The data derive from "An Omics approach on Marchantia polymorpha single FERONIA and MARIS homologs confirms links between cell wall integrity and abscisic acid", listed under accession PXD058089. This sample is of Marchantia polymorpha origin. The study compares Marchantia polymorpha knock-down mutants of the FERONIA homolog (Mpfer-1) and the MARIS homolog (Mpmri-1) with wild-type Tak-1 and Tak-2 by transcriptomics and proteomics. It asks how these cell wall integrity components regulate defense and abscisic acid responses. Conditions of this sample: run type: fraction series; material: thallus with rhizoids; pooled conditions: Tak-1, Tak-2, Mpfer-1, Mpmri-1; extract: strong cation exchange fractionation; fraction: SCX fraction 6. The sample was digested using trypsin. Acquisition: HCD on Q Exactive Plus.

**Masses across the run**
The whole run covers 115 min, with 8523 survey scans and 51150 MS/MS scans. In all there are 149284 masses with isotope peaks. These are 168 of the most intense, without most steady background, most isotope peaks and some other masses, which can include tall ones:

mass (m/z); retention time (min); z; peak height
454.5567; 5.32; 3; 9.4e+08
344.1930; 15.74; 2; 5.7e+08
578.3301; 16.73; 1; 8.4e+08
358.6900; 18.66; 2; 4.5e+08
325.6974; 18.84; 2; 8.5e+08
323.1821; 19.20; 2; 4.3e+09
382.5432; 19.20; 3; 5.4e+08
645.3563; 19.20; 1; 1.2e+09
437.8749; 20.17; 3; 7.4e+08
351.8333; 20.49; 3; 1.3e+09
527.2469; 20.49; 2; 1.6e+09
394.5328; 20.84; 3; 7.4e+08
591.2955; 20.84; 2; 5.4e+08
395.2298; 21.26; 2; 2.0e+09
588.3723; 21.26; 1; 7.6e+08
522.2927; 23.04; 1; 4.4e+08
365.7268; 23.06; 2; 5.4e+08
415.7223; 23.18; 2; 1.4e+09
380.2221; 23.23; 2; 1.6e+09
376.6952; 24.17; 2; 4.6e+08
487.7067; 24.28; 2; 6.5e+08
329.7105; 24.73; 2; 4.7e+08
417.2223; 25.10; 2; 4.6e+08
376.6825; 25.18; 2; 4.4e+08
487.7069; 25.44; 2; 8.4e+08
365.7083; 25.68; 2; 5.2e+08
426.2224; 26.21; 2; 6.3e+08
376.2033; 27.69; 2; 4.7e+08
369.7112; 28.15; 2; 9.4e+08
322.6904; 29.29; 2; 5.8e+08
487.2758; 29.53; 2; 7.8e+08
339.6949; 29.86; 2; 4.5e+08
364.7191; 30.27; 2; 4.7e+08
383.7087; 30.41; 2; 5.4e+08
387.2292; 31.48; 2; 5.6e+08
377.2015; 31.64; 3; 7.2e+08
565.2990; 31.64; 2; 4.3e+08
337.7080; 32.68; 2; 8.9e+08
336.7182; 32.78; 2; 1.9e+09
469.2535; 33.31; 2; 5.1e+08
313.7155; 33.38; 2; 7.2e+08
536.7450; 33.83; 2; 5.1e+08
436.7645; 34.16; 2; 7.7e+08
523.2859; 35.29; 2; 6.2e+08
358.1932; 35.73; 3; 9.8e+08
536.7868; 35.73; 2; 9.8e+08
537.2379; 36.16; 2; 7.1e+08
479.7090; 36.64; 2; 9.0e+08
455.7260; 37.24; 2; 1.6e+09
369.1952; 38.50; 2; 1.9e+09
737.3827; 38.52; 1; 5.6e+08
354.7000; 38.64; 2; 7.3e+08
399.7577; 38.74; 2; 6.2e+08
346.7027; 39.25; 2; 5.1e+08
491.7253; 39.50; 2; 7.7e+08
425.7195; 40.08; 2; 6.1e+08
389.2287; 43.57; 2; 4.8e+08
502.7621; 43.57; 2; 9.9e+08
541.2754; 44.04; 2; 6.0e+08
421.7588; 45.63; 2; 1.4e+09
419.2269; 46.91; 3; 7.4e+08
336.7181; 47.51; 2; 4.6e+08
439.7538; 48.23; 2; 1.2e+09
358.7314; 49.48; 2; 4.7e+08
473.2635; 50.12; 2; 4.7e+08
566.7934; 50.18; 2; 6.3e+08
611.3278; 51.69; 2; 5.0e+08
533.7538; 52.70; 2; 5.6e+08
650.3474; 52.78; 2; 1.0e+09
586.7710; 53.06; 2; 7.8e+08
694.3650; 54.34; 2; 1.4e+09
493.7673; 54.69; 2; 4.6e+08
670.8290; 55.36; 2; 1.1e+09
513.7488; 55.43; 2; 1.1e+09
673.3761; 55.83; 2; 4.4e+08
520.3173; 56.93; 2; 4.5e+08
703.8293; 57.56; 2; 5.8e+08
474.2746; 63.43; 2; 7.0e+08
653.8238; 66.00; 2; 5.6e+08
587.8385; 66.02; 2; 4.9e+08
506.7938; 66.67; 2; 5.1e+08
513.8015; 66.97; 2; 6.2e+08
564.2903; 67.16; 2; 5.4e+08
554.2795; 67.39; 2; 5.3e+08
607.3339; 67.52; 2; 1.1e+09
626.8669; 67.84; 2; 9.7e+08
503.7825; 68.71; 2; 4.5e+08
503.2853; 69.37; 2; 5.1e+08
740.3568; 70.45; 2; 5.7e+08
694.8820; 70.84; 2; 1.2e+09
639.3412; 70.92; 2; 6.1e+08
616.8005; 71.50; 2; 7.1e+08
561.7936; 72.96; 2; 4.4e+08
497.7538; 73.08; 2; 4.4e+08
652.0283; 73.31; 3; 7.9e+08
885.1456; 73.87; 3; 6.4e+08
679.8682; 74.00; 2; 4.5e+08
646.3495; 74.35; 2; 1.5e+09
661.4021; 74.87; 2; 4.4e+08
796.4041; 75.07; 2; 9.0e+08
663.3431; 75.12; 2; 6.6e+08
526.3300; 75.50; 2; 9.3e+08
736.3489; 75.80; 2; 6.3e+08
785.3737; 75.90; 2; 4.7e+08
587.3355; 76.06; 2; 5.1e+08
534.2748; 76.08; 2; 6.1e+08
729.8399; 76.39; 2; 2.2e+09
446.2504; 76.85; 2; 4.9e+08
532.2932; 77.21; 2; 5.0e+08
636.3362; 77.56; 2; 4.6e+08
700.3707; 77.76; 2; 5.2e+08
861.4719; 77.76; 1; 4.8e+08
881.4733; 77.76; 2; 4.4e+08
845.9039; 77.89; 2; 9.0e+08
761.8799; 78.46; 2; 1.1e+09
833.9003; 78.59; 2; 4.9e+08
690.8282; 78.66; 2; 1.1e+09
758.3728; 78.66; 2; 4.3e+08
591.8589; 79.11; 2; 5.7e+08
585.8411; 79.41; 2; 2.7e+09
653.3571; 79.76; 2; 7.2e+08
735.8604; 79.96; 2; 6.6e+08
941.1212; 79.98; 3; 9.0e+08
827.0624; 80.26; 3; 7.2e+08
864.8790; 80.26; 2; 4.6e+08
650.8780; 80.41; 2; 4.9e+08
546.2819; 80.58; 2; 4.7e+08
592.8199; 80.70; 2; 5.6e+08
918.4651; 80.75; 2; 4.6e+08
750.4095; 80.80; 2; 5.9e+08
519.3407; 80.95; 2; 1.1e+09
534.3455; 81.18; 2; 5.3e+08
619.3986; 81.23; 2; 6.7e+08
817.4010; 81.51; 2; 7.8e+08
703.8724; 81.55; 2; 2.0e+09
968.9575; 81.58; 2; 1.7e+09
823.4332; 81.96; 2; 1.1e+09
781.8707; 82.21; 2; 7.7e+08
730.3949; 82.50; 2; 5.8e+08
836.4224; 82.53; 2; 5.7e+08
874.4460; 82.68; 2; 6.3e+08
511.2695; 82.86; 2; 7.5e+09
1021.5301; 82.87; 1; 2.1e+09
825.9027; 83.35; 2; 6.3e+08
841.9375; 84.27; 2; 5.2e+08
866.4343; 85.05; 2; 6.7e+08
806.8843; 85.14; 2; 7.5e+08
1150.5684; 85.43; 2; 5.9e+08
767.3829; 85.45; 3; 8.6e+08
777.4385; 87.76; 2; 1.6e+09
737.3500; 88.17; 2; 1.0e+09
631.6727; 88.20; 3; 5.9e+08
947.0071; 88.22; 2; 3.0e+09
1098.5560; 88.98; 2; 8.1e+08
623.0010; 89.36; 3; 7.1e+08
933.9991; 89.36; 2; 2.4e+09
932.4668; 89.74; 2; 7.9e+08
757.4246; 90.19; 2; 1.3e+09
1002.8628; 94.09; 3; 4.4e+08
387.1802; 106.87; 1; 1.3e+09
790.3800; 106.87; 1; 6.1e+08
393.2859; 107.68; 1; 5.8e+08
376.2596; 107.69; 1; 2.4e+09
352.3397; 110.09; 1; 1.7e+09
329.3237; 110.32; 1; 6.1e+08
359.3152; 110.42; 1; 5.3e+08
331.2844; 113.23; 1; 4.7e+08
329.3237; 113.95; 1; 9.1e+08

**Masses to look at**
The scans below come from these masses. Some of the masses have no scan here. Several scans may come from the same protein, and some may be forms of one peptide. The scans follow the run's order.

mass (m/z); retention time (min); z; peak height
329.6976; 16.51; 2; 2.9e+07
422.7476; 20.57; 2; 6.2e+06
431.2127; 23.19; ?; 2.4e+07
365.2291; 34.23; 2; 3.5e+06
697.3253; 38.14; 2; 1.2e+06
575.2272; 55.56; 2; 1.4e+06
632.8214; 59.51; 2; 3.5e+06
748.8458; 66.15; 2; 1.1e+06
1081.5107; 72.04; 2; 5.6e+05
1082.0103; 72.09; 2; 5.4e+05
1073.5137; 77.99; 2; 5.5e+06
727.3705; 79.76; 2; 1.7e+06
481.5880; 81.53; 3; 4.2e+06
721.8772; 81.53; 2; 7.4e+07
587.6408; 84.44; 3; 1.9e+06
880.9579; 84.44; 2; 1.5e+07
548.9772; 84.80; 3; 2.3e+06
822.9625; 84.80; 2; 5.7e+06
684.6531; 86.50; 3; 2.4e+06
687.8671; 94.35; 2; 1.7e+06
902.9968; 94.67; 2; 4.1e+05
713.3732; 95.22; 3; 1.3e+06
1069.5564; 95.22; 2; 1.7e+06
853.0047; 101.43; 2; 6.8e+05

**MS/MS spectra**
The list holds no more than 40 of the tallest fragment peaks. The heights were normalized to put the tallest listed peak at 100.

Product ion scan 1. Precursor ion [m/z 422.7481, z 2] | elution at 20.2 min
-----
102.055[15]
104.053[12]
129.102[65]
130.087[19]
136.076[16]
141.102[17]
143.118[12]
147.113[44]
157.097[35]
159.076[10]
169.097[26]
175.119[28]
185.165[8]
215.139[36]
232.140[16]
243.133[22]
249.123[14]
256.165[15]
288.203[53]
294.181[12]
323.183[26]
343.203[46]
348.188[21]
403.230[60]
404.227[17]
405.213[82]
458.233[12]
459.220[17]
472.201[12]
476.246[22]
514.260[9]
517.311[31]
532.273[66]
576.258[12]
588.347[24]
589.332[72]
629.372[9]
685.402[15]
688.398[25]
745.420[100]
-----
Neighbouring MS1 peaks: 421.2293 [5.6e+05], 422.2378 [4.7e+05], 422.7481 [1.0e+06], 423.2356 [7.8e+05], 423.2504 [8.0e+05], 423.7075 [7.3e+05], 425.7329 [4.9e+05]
Rank 1: VGVLQNSK
Estimated probability: 99%
Annotation: {"y1": 147.11, "y3": 348.19, "y4": 476.25, "y5": 589.33, "y6": 688.40, "y7": 745.42, "b2": 157.10, "b3": 256.17, "y1-NH3": 130.09, "y4-H2O": 458.23, "y4-NH3": 459.22, "a2": 129.10}

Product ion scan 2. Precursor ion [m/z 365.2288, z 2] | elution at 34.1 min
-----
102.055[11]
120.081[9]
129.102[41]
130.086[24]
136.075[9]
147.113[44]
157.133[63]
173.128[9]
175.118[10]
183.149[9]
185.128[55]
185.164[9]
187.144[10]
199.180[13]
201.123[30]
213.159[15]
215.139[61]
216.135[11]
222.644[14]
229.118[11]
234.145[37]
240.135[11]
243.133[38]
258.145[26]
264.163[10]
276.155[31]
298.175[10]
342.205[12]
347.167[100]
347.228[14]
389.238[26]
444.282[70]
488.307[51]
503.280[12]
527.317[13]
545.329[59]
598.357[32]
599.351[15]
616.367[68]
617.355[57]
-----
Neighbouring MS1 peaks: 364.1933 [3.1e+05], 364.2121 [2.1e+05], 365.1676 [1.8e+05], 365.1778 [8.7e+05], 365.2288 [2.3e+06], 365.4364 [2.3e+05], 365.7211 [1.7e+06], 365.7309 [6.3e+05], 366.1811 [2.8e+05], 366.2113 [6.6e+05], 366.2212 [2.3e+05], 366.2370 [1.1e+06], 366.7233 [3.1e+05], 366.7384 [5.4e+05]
Rank 1: LATPLSK
Estimated probability: 99%
Annotation: {"y1": 147.11, "y2": 234.15, "y3": 347.23, "y4": 444.28, "y4++": 222.64, "y5": 545.33, "y6": 616.37, "b2": 185.13, "y1-H2O": 129.10, "y1-NH3": 130.09, "y2-H2O": 216.14, "y5-H2O": 527.32, "y5-H2O++": 264.16, "y6-H2O": 598.36, "a2": 157.13, "int(LS-CO)": 173.13, "int(LS)": 201.12, "int(PLS)": 298.18}

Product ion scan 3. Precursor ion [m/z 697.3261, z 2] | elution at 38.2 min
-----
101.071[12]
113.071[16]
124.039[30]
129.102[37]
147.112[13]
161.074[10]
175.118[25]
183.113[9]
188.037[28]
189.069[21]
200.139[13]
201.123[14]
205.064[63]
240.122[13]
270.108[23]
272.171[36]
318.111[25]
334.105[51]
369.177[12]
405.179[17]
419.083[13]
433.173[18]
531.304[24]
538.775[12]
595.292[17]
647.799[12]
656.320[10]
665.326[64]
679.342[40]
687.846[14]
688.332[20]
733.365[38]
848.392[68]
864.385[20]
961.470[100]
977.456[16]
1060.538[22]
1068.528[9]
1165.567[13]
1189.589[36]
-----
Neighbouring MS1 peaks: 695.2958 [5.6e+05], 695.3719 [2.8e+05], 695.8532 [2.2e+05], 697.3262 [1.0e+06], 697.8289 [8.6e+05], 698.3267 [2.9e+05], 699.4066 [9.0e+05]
Rank 1: GM[+15.9949]EVLDSDMKPR
Estimated probability: 99%
Annotation: {"y1": 175.12, "y2": 272.17, "y4": 531.30, "y6": 733.37, "y7": 848.39, "y8": 961.47, "y9": 1060.54, "y10": 1189.59, "y10++": 595.29, "b2": 205.06, "b3": 334.11, "b4": 433.17, "b3-CH4SO": 270.11, "b4-CH4SO": 369.18, "a4": 405.18, "prec-CH4SO++": 665.33}

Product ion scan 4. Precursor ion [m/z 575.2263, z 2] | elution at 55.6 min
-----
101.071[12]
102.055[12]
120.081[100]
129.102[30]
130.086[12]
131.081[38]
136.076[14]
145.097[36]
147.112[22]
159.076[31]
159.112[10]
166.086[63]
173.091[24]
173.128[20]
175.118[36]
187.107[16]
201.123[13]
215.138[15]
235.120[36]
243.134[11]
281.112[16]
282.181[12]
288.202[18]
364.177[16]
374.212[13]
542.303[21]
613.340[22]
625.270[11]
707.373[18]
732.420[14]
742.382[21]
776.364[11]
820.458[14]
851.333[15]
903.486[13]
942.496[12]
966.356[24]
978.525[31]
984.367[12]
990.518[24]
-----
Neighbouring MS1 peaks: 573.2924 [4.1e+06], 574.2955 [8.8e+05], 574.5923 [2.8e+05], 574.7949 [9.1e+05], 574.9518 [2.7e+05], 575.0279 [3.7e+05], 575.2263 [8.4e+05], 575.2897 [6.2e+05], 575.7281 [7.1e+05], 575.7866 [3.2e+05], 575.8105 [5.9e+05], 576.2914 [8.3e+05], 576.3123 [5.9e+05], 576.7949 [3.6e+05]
Rank 1: HPFDQEDDF
Estimated probability: 99%
Annotation: {"y1": 166.09, "y2": 281.11, "b2": 235.12, "b5": 625.27, "b8": 984.37, "b3-H2O": 364.18, "b7-H2O": 851.33, "b8-H2O": 966.36, "imm. Q": 101.07, "imm. E": 102.06, "imm. F": 120.08}

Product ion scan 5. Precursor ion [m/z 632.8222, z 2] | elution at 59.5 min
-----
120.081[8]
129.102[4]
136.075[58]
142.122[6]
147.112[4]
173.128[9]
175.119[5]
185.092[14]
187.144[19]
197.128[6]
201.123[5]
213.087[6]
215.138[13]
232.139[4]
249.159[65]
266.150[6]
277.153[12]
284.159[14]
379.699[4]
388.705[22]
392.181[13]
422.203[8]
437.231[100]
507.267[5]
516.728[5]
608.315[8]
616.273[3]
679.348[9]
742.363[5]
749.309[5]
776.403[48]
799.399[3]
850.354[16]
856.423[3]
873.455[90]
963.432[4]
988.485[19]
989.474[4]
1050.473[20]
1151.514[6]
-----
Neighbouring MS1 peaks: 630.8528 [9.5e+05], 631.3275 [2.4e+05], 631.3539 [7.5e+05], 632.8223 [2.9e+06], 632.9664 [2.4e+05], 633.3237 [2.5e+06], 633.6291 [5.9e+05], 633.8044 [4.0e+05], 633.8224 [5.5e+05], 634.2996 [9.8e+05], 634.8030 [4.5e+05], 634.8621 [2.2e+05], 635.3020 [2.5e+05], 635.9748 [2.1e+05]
Rank 1: YIDPPATFQGR
Estimated probability: 99%
Annotation: {"y1": 175.12, "y2": 232.14, "y4": 507.27, "y5": 608.32, "y6": 679.35, "y7": 776.40, "y7++": 388.71, "y8": 873.46, "y8++": 437.23, "y9": 988.49, "b2": 277.15, "b3": 392.18, "y7-H2O++": 379.70, "y8-NH3": 856.42, "a2": 249.16, "int(DP-CO)": 185.09, "int(DP)": 213.09, "int(PPA)": 266.15, "imm. F": 120.08, "imm. Y": 136.08}

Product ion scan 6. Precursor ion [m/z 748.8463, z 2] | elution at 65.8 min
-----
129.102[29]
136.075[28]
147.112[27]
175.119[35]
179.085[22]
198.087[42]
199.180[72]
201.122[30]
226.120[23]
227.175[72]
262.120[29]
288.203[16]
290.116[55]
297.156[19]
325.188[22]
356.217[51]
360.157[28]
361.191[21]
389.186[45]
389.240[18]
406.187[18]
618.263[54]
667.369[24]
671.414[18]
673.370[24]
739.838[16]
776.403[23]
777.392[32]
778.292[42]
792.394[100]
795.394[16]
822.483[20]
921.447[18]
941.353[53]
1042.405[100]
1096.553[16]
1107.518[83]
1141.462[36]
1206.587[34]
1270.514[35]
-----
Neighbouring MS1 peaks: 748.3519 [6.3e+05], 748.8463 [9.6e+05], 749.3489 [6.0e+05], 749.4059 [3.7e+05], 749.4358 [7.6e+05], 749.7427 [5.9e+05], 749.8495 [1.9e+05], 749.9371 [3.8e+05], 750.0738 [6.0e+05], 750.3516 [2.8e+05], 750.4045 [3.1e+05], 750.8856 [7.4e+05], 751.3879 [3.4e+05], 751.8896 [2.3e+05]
Rank 1: LLEVTYC[+57.0215]PDC[+57.0215]AR
Estimated probability: 99%
Annotation: {"y1": 175.12, "y3": 406.19, "y5": 618.26, "y6": 778.29, "y7": 941.35, "y8": 1042.41, "y9": 1141.46, "y10": 1270.51, "b2": 227.18, "b3": 356.22, "a2": 199.18, "prec-H2O++": 739.84, "int(VT)": 201.12, "imm. Y": 136.08}

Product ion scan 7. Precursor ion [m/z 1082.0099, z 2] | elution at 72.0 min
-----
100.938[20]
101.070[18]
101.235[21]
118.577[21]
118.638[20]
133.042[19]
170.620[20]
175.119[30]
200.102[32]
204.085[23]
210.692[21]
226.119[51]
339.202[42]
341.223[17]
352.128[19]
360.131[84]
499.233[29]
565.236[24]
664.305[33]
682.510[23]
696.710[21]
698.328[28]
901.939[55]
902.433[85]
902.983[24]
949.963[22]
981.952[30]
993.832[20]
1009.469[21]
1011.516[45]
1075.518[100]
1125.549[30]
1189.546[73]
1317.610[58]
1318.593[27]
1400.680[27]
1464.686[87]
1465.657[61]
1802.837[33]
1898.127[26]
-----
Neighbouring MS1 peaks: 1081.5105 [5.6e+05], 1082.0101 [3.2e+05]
Rank 1: AQC[+57.0215]PQIFQNPNTVVQM[+15.9949]DR with an M+1 precursor
Estimated probability: 99%
Annotation: {"y1": 175.12, "y4": 565.24, "y5": 664.31, "y9": 1075.52, "y10": 1189.55, "y11": 1317.61, "y12": 1464.69, "y15++": 901.94, "y16++": 981.95, "b2": 200.10, "b3": 360.13, "b6": 698.33, "y9-CH4SO": 1011.52, "y12-CH4SO": 1400.68, "y16-CH4SO++": 949.96, "int(PQ)": 226.12, "int(PQI)": 339.20, "int(C[+57.0215]PQI)": 499.23, "imm. Q": 101.07, "imm. C(cam)": 133.04, "y15++ isotope": 902.43}

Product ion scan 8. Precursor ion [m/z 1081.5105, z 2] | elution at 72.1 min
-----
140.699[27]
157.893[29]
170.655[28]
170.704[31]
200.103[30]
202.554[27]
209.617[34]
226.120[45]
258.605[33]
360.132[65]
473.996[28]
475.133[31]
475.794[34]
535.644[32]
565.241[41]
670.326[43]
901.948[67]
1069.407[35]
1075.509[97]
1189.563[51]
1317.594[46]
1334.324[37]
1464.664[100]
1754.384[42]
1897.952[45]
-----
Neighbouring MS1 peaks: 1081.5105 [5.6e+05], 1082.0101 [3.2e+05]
Rank 1: AQC[+57.0215]PQIFQNPNTVVQM[+15.9949]DR
Estimated probability: 90%
Annotation: {"y4": 565.24, "y9": 1075.51, "y10": 1189.56, "y12": 1464.66, "y15++": 901.95, "b2": 200.10, "b3": 360.13, "int(PQ)": 226.12}

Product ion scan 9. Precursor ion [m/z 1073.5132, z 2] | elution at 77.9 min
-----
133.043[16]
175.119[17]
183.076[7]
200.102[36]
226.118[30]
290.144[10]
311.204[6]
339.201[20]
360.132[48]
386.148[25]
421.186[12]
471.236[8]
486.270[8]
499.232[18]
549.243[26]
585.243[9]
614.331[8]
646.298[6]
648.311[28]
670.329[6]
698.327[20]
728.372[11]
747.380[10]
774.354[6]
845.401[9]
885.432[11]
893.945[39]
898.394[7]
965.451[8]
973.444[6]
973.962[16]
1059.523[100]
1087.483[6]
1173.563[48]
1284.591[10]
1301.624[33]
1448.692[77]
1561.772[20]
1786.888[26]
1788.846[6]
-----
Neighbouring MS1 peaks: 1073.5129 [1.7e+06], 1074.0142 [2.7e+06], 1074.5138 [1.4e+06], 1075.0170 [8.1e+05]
Compared with scan 8, this peptide measures about 15.99 Da lighter. Shared peaks include that scan's b2 and b3. Moved by the same mass, divided by the ion's charge: that scan's y4 to 549.24, y9 to 1059.52, y10 to 1173.56, y12 to 1448.69, y15++ to 893.95.
Rank 1: AQC[+57.0215]PQIFQNPNTVVQMDR
Estimated probability: 99%
Annotation: {"y1": 175.12, "y2": 290.14, "y3": 421.19, "y4": 549.24, "y5": 648.31, "y6": 747.38, "y9": 1059.52, "y10": 1173.56, "y11": 1301.62, "y12": 1448.69, "y13": 1561.77, "y15": 1786.89, "y15++": 893.95, "y16++": 973.96, "b2": 200.10, "b3": 360.13, "b5": 585.24, "b6": 698.33, "b7": 845.40, "y11-NH3": 1284.59, "y15-NH3++": 885.43, "y16-NH3++": 965.45, "b2-NH3": 183.08, "a6": 670.33, "int(PQ)": 226.12, "int(PQI)": 339.20, "int(QC[+57.0215]P)": 386.15, "int(PQIF)": 486.27, "int(C[+57.0215]PQI)": 499.23, "int(PQIFQ)": 614.33, "int(PQIFQN)": 728.37, "imm. C(cam)": 133.04}

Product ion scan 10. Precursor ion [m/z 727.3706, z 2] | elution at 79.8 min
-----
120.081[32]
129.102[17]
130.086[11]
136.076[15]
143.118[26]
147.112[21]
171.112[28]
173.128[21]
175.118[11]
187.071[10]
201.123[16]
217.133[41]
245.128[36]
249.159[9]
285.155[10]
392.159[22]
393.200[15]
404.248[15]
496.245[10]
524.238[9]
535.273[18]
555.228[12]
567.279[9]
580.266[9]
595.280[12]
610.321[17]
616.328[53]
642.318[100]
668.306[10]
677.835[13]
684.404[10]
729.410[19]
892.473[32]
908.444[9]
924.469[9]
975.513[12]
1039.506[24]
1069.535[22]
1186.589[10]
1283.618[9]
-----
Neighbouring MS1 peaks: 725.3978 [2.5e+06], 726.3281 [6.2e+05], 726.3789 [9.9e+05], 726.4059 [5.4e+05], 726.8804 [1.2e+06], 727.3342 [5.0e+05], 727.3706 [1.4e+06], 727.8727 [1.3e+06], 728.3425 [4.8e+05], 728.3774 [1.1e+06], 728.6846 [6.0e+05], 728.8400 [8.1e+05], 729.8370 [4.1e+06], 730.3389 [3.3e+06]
Rank 1: VAPFM[+15.9949]YLPDGTVK
Estimated probability: 99%
Annotation: {"y1": 147.11, "y4": 404.25, "y6": 616.33, "y7": 729.41, "y8": 892.47, "y9": 1039.51, "y11": 1283.62, "y11++": 642.32, "y12++": 677.84, "b2": 171.11, "y1-H2O": 129.10, "y1-NH3": 130.09, "y9-CH4SO": 975.51, "y11-CH4SO++": 610.32, "a2": 143.12, "int(TV-CO)": 173.13, "int(TV)": 201.12, "int(PF-CO)": 217.13, "int(PF)": 245.13, "int(PFM[+15.9949])": 392.16, "int(PFM[+15.9949]Y)": 555.23, "int(PFM[+15.9949]YL)": 668.31, "imm. F": 120.08, "imm. Y": 136.08}

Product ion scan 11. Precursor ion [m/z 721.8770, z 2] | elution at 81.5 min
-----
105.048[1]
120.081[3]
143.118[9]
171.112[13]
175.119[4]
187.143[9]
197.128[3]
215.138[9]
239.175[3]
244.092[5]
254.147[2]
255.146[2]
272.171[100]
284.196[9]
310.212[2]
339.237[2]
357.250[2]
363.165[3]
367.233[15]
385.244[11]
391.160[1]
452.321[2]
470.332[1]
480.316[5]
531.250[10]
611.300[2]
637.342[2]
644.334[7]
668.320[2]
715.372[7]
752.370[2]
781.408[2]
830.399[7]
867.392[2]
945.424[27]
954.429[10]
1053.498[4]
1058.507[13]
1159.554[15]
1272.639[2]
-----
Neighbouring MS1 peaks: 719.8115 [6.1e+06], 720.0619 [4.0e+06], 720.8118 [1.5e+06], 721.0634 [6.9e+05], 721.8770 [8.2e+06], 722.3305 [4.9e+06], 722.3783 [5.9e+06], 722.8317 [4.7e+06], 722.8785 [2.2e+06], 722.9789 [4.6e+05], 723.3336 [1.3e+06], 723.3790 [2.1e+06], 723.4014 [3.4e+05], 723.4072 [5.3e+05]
Rank 1: GLLTIDDALGSDPR
Estimated probability: 99%
Annotation: {"y1": 175.12, "y2": 272.17, "y5": 531.25, "y6": 644.33, "y7": 715.37, "y8": 830.40, "y9": 945.42, "y10": 1058.51, "y11": 1159.55, "y12": 1272.64, "b2": 171.11, "b3": 284.20, "b4": 385.24, "y2-NH3": 255.15, "b4-H2O": 367.23, "b5-H2O": 480.32, "b8-H2O": 781.41, "a2": 143.12, "a4": 357.25, "int(LT-CO)": 187.14, "int(LT-H2O)": 197.13, "int(LT)": 215.14}

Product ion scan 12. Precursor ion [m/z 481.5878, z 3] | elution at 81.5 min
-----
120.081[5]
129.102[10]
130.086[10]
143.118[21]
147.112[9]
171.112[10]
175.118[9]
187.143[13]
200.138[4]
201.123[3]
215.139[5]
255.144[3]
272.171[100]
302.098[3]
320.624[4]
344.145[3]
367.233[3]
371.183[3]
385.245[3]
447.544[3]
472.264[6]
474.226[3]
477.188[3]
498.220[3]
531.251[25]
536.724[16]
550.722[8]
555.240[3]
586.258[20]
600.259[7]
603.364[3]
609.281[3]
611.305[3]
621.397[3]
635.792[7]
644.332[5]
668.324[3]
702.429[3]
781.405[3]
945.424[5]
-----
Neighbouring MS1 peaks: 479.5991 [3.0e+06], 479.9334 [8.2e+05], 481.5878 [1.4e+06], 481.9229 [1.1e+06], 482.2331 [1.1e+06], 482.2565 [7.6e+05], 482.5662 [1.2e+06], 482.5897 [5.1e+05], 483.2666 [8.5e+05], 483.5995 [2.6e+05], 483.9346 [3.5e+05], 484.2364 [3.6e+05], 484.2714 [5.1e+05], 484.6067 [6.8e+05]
Same neutral mass as scan 11, in a different charge state and at about the same time. Shared peaks include scan 11's b2, b4, y1, y2, y5, y6 and y9.
Rank 1: GLLTIDDALGSDPR
Estimated probability: 99%
Annotation: {"y1": 175.12, "y2": 272.17, "y4": 474.23, "y5": 531.25, "y6": 644.33, "y9": 945.42, "b2": 171.11, "b4": 385.25, "y2-NH3": 255.14, "b4-H2O": 367.23, "b8-H2O": 781.41, "a2": 143.12, "int(LT-CO)": 187.14, "int(LT)": 215.14, "int(DDA)": 302.10, "int(IDD)": 344.15}

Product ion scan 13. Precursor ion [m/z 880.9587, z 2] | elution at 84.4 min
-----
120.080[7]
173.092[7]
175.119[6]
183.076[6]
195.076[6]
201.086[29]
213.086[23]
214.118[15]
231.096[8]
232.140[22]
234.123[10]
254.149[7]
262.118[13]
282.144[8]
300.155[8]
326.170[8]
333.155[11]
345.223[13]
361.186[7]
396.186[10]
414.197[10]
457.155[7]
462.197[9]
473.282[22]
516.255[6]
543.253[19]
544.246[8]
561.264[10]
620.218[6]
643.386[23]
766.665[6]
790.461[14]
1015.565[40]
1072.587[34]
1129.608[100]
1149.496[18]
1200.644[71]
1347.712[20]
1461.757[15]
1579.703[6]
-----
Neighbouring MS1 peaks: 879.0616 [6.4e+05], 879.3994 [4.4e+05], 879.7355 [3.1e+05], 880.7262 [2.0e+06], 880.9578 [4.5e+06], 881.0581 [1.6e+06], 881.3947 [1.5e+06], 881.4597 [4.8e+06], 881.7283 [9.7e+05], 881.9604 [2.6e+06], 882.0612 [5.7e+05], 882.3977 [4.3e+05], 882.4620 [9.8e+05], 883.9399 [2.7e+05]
Rank 1: EAVNFAGGPQFGIQLGR
Estimated probability: 99%
Annotation: {"y1": 175.12, "y2": 232.14, "y3": 345.22, "y4": 473.28, "y6": 643.39, "y7": 790.46, "y9": 1015.57, "y10": 1072.59, "y11": 1129.61, "y12": 1200.64, "y13": 1347.71, "y14": 1461.76, "b2": 201.09, "b3": 300.16, "b4": 414.20, "b5": 561.26, "b2-H2O": 183.08, "b3-H2O": 282.14, "b4-H2O": 396.19, "b5-H2O": 543.25, "a2": 173.09, "int(VN)": 214.12, "int(NF-CO)": 234.12, "int(NF)": 262.12, "int(NFA)": 333.16, "int(VNF)": 361.19, "imm. F": 120.08}

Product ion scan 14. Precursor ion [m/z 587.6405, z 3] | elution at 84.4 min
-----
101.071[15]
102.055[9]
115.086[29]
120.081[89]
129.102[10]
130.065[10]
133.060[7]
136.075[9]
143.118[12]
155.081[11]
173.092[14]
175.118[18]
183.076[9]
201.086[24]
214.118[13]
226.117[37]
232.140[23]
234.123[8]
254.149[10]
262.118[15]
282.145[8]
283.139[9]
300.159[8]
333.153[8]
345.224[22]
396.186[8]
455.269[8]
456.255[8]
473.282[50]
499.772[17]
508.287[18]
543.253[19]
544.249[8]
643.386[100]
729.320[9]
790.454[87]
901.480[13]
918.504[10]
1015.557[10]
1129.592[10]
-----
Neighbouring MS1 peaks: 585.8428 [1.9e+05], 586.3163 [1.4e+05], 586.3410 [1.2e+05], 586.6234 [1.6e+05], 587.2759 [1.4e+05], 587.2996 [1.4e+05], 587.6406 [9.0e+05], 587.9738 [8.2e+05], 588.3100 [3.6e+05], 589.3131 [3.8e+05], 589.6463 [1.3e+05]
Same neutral mass as scan 13, in a different charge state and at about the same time. Recurring here: scan 13's b2, y1, y2, y3, y4, y6, y7 and y9.
Rank 1: EAVNFAGGPQFGIQLGR
Estimated probability: 99%
Annotation: {"y1": 175.12, "y2": 232.14, "y3": 345.22, "y4": 473.28, "y6": 643.39, "y7": 790.45, "y9": 1015.56, "y9++": 508.29, "b2": 201.09, "y4-H2O": 455.27, "y4-NH3": 456.26, "y8-NH3": 901.48, "y9-NH3++": 499.77, "b2-H2O": 183.08, "b3-H2O": 282.15, "b4-H2O": 396.19, "b5-H2O": 543.25, "b8-NH3": 729.32, "a1": 102.06, "a2": 173.09, "int(GP)": 155.08, "int(VN)": 214.12, "int(PQ)": 226.12, "int(NF-CO)": 234.12, "int(NF)": 262.12, "int(GPQ)": 283.14, "int(NFA)": 333.15, "imm. Q": 101.07, "imm. F": 120.08}

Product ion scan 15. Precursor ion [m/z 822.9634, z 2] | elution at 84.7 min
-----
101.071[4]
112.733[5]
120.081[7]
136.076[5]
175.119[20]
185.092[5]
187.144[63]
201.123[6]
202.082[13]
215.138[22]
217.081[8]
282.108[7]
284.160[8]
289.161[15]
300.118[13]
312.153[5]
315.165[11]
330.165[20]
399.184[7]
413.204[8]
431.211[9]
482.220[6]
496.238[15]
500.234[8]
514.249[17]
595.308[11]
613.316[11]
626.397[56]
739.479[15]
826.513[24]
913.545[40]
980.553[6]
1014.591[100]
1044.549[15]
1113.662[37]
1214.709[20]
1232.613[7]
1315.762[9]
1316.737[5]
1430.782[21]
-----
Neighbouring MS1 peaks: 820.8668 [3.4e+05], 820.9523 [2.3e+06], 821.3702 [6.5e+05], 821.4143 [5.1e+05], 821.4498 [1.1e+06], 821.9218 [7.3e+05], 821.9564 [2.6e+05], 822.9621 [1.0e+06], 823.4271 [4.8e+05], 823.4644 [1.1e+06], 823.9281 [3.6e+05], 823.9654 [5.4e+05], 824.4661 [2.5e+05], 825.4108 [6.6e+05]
Rank 1: TIDTTVTSSLPQLIR
Estimated probability: 99%
Annotation: {"y1": 175.12, "y5": 626.40, "y6": 739.48, "y7": 826.51, "y8": 913.55, "y9": 1014.59, "y10": 1113.66, "y11": 1214.71, "y12": 1315.76, "y13": 1430.78, "b2": 215.14, "b3": 330.17, "b4": 431.21, "b3-H2O": 312.15, "b4-H2O": 413.20, "b5-H2O": 514.25, "b6-H2O": 613.32, "a2": 187.14, "int(TV)": 201.12, "int(DT)": 217.08, "imm. Q": 101.07}

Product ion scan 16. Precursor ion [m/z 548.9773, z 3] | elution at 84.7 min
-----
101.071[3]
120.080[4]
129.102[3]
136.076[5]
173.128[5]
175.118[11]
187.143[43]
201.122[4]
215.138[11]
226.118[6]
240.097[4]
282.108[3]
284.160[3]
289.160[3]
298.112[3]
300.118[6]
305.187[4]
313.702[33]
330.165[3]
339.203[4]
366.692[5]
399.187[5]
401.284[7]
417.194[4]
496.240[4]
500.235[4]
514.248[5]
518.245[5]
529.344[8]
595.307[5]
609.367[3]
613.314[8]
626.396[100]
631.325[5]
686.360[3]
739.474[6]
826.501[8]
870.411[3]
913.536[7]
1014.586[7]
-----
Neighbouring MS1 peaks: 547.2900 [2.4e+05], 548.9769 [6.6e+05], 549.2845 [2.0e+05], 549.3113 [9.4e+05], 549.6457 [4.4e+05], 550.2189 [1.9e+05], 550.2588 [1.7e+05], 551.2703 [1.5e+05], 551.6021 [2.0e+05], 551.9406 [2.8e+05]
The same neutral mass as scan 15, in a different charge state and at about the same time. Recurring here: that scan's b2, b3, y1, y5, y6, y7, y8 and y9.
Rank 1: TIDTTVTSSLPQLIR
Estimated probability: 99%
Annotation: {"y1": 175.12, "y3": 401.28, "y4": 529.34, "y5": 626.40, "y5++": 313.70, "y6": 739.47, "y7": 826.50, "y8": 913.54, "y9": 1014.59, "b2": 215.14, "b3": 330.17, "b6": 631.33, "y5-NH3": 609.37, "y5-NH3++": 305.19, "b5-H2O": 514.25, "b6-H2O": 613.31, "a2": 187.14, "int(TV-CO)": 173.13, "int(TV)": 201.12, "int(PQ)": 226.12, "int(LPQ)": 339.20, "int(DTTV)": 417.19, "imm. Q": 101.07}

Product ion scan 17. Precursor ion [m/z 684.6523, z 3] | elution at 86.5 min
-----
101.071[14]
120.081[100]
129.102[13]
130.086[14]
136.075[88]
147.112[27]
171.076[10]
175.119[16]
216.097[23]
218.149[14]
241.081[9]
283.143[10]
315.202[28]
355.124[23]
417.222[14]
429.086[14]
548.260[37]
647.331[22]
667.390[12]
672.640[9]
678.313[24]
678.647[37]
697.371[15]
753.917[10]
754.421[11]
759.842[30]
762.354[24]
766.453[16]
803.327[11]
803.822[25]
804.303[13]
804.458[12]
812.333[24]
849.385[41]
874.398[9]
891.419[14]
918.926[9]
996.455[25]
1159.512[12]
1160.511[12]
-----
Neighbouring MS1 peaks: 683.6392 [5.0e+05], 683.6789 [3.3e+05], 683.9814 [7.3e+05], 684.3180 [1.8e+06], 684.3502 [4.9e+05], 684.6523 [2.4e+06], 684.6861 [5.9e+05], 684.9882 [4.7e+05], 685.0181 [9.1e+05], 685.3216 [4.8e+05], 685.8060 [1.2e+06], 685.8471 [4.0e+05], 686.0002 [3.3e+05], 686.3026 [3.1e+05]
Rank 1: TNVNFDTVYFSDVMQNR with an M+2 precursor
Estimated probability: 99%
Annotation: {"y1": 175.12, "y3": 417.22, "y4": 548.26, "y5": 647.33, "y6": 762.35, "y7": 849.39, "y8": 996.46, "y9": 1159.51, "b2": 216.10, "b8": 891.42, "b8-NH3": 874.40, "imm. Q": 101.07, "imm. F": 120.08, "imm. Y": 136.08, "y9 isotope": 1160.51}

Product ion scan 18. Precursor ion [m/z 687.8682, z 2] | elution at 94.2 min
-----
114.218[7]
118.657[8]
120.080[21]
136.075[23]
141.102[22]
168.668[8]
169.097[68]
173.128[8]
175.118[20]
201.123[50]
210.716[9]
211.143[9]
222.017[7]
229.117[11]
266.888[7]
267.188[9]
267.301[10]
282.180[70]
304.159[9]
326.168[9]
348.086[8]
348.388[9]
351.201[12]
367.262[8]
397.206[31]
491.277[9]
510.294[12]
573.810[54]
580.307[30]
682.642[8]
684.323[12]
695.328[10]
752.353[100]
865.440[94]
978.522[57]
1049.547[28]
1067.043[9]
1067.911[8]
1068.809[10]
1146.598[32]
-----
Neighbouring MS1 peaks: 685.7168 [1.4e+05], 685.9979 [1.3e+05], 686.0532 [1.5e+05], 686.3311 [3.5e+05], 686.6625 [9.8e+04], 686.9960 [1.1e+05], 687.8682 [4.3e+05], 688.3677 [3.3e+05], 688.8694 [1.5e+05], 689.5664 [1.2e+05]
Rank 1: DLPALIGDYLER
Estimated probability: 99%
Annotation: {"y1": 175.12, "y2": 304.16, "y4": 580.31, "y5": 695.33, "y6": 752.35, "y7": 865.44, "y8": 978.52, "y9": 1049.55, "y10": 1146.60, "y10++": 573.81, "b2": 229.12, "b3": 326.17, "b4": 397.21, "b5": 510.29, "a2": 201.12, "int(PA-CO)": 141.10, "int(PA)": 169.10, "int(LP)": 211.14, "int(LPA)": 282.18, "imm. Y": 136.08}

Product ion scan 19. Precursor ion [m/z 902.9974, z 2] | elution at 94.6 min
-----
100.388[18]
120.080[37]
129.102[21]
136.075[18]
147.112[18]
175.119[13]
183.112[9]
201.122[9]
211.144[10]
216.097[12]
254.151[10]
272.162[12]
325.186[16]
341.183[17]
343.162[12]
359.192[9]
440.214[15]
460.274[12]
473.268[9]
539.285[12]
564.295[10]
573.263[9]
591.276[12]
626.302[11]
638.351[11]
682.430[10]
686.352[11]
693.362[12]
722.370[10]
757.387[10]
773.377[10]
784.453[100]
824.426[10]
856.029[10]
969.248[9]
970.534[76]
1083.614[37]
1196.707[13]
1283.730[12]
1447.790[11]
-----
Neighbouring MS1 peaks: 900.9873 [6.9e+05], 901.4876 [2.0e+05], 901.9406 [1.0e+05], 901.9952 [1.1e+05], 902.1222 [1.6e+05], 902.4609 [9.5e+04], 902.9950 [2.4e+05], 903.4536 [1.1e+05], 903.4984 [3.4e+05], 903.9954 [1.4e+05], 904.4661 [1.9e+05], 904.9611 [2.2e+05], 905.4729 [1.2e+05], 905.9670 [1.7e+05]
Rank 1: SAISYSLLWPVQDVVK
Estimated probability: 98%
Annotation: {"y1": 147.11, "y4": 460.27, "y7": 784.45, "y8": 970.53, "y9": 1083.61, "y10": 1196.71, "y11": 1283.73, "b3": 272.16, "b4": 359.19, "b7": 722.37, "y1-H2O": 129.10, "b3-H2O": 254.15, "b4-H2O": 341.18, "b6-H2O": 591.28, "int(IS-H2O)": 183.11, "int(IS)": 201.12, "int(PVQ)": 325.19, "int(VQD)": 343.16, "int(PVQD)": 440.21, "int(PVQDVV)": 638.35, "imm. Y": 136.08}

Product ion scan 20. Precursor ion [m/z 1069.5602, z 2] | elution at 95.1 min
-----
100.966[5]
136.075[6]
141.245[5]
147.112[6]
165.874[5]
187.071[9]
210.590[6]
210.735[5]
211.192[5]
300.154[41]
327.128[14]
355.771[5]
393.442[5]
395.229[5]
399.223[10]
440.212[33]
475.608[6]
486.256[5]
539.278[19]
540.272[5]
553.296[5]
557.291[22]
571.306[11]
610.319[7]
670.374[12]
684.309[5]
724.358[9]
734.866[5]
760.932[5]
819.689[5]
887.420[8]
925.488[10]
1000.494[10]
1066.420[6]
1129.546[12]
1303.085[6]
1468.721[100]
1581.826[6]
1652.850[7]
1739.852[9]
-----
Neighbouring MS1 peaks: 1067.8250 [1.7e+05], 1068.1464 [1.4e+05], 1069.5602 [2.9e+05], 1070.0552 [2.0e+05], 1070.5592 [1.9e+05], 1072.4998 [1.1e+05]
Rank 1: DALVSALPELELYNSQFTK
Estimated probability: 90%
Annotation: {"y1": 147.11, "y3": 395.23, "y5": 610.32, "y6": 724.36, "y7": 887.42, "y8": 1000.49, "y9": 1129.55, "y12": 1468.72, "y12++": 734.87, "y13": 1581.83, "y14": 1652.85, "y15": 1739.85, "b2": 187.07, "b3": 300.15, "b4": 399.22, "b5": 486.26, "b6": 557.29, "b7": 670.37, "b6-H2O": 539.28, "imm. Y": 136.08}

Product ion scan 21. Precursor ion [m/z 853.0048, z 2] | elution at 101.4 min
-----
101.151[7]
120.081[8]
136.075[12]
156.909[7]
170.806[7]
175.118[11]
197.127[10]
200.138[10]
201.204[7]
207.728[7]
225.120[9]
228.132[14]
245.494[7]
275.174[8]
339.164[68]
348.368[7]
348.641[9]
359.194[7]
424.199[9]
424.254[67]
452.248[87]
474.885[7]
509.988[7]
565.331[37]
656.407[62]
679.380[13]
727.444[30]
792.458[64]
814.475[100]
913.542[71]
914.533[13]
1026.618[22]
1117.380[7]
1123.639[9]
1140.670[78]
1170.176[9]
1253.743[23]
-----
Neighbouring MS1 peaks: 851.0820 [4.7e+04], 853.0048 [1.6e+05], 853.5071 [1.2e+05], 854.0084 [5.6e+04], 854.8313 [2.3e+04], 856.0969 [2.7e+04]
Rank 1: [-17.0265]-QINIINLVSAPASILR
Estimated probability: 99%
Annotation: {"y1": 175.12, "y6": 656.41, "y7": 727.44, "y8": 814.48, "y9": 913.54, "y10": 1026.62, "y11": 1140.67, "y12": 1253.74, "b2": 225.12, "b3": 339.16, "b4": 452.25, "b5": 565.33, "b6": 679.38, "b7": 792.46, "y11-NH3": 1123.64, "a2": 197.13, "a4": 424.25, "int(IN-CO)": 200.14, "int(IN)": 228.13}

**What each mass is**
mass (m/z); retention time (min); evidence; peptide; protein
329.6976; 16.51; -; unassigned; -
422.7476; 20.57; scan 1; VGVLQNSK; Carbohydrate kinase PfkB domain-containing protein (A0A176VFG3)
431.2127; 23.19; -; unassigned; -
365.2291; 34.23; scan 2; LATPLSK; Tubulin--tyrosine ligase-like protein 12 SET-like domain-containing protein (A0AAF6AKY6)
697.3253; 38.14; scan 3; GM[+15.9949]EVLDSDMKPR; Tubulin--tyrosine ligase-like protein 12 SET-like domain-containing protein (A0AAF6AKY6)
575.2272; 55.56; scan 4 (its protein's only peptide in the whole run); HPFDQEDDF; WD40 repeat-containing protein SMU1 (A0A176W4M5) (rests on one peptide)
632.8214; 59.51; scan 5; YIDPPATFQGR; Tubulin--tyrosine ligase-like protein 12 SET-like domain-containing protein (A0AAF6AKY6)
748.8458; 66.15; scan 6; LLEVTYC[+57.0215]PDC[+57.0215]AR; Tubulin--tyrosine ligase-like protein 12 SET-like domain-containing protein (A0AAF6AKY6)
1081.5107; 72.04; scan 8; AQC[+57.0215]PQIFQNPNTVVQM[+15.9949]DR; Peroxidase (A0A176VQ06)
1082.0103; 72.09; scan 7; AQC[+57.0215]PQIFQNPNTVVQM[+15.9949]DR with an M+1 precursor; Peroxidase (A0A176VQ06)
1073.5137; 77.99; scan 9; AQC[+57.0215]PQIFQNPNTVVQMDR; Peroxidase (A0A176VQ06)
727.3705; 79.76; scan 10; VAPFM[+15.9949]YLPDGTVK; Tubulin--tyrosine ligase-like protein 12 SET-like domain-containing protein (A0AAF6AKY6)
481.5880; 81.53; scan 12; GLLTIDDALGSDPR; Peroxidase (A0A176VQ06)
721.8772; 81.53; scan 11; GLLTIDDALGSDPR; Peroxidase (A0A176VQ06)
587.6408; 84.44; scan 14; EAVNFAGGPQFGIQLGR; Peroxidase (A0A176VQ06)
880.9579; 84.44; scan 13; EAVNFAGGPQFGIQLGR; Peroxidase (A0A176VQ06)
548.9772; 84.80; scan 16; TIDTTVTSSLPQLIR; Tubulin--tyrosine ligase-like protein 12 SET-like domain-containing protein (A0AAF6AKY6)
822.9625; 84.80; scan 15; TIDTTVTSSLPQLIR; Tubulin--tyrosine ligase-like protein 12 SET-like domain-containing protein (A0AAF6AKY6)
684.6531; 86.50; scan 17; TNVNFDTVYFSDVMQNR with an M+2 precursor; Peroxidase (A0A176VQ06)
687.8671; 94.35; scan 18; DLPALIGDYLER; Tubulin--tyrosine ligase-like protein 12 SET-like domain-containing protein (A0AAF6AKY6)
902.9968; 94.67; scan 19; SAISYSLLWPVQDVVK; Tubulin--tyrosine ligase-like protein 12 SET-like domain-containing protein (A0AAF6AKY6)
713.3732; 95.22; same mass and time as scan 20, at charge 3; DALVSALPELELYNSQFTK; Tubulin--tyrosine ligase-like protein 12 SET-like domain-containing protein (A0AAF6AKY6)
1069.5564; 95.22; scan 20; DALVSALPELELYNSQFTK; Tubulin--tyrosine ligase-like protein 12 SET-like domain-containing protein (A0AAF6AKY6)
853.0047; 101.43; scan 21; [-17.0265]-QINIINLVSAPASILR; Peroxidase (A0A176VQ06)

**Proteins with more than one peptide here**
- Scans 2, 3, 5, 6, 10, 15, 16, 18, 19 and 20: 9 peptides of Tubulin--tyrosine ligase-like protein 12 SET-like domain-containing protein (Mp_1g03070, A0AAF6AKY6). These scans cover residues 216-234, 359-370, 429-457, 501-507, 619-630, 649-663, 675-685 and 809-820 of its 860 residues.
- Scans 7, 8, 9, 11, 12, 13, 14, 17 and 21: 5 peptides of Peroxidase (AXG93_2318s1390, A0A176VQ06). These scans cover residues 52-67, 136-152 and 232-280 of its 328 residues.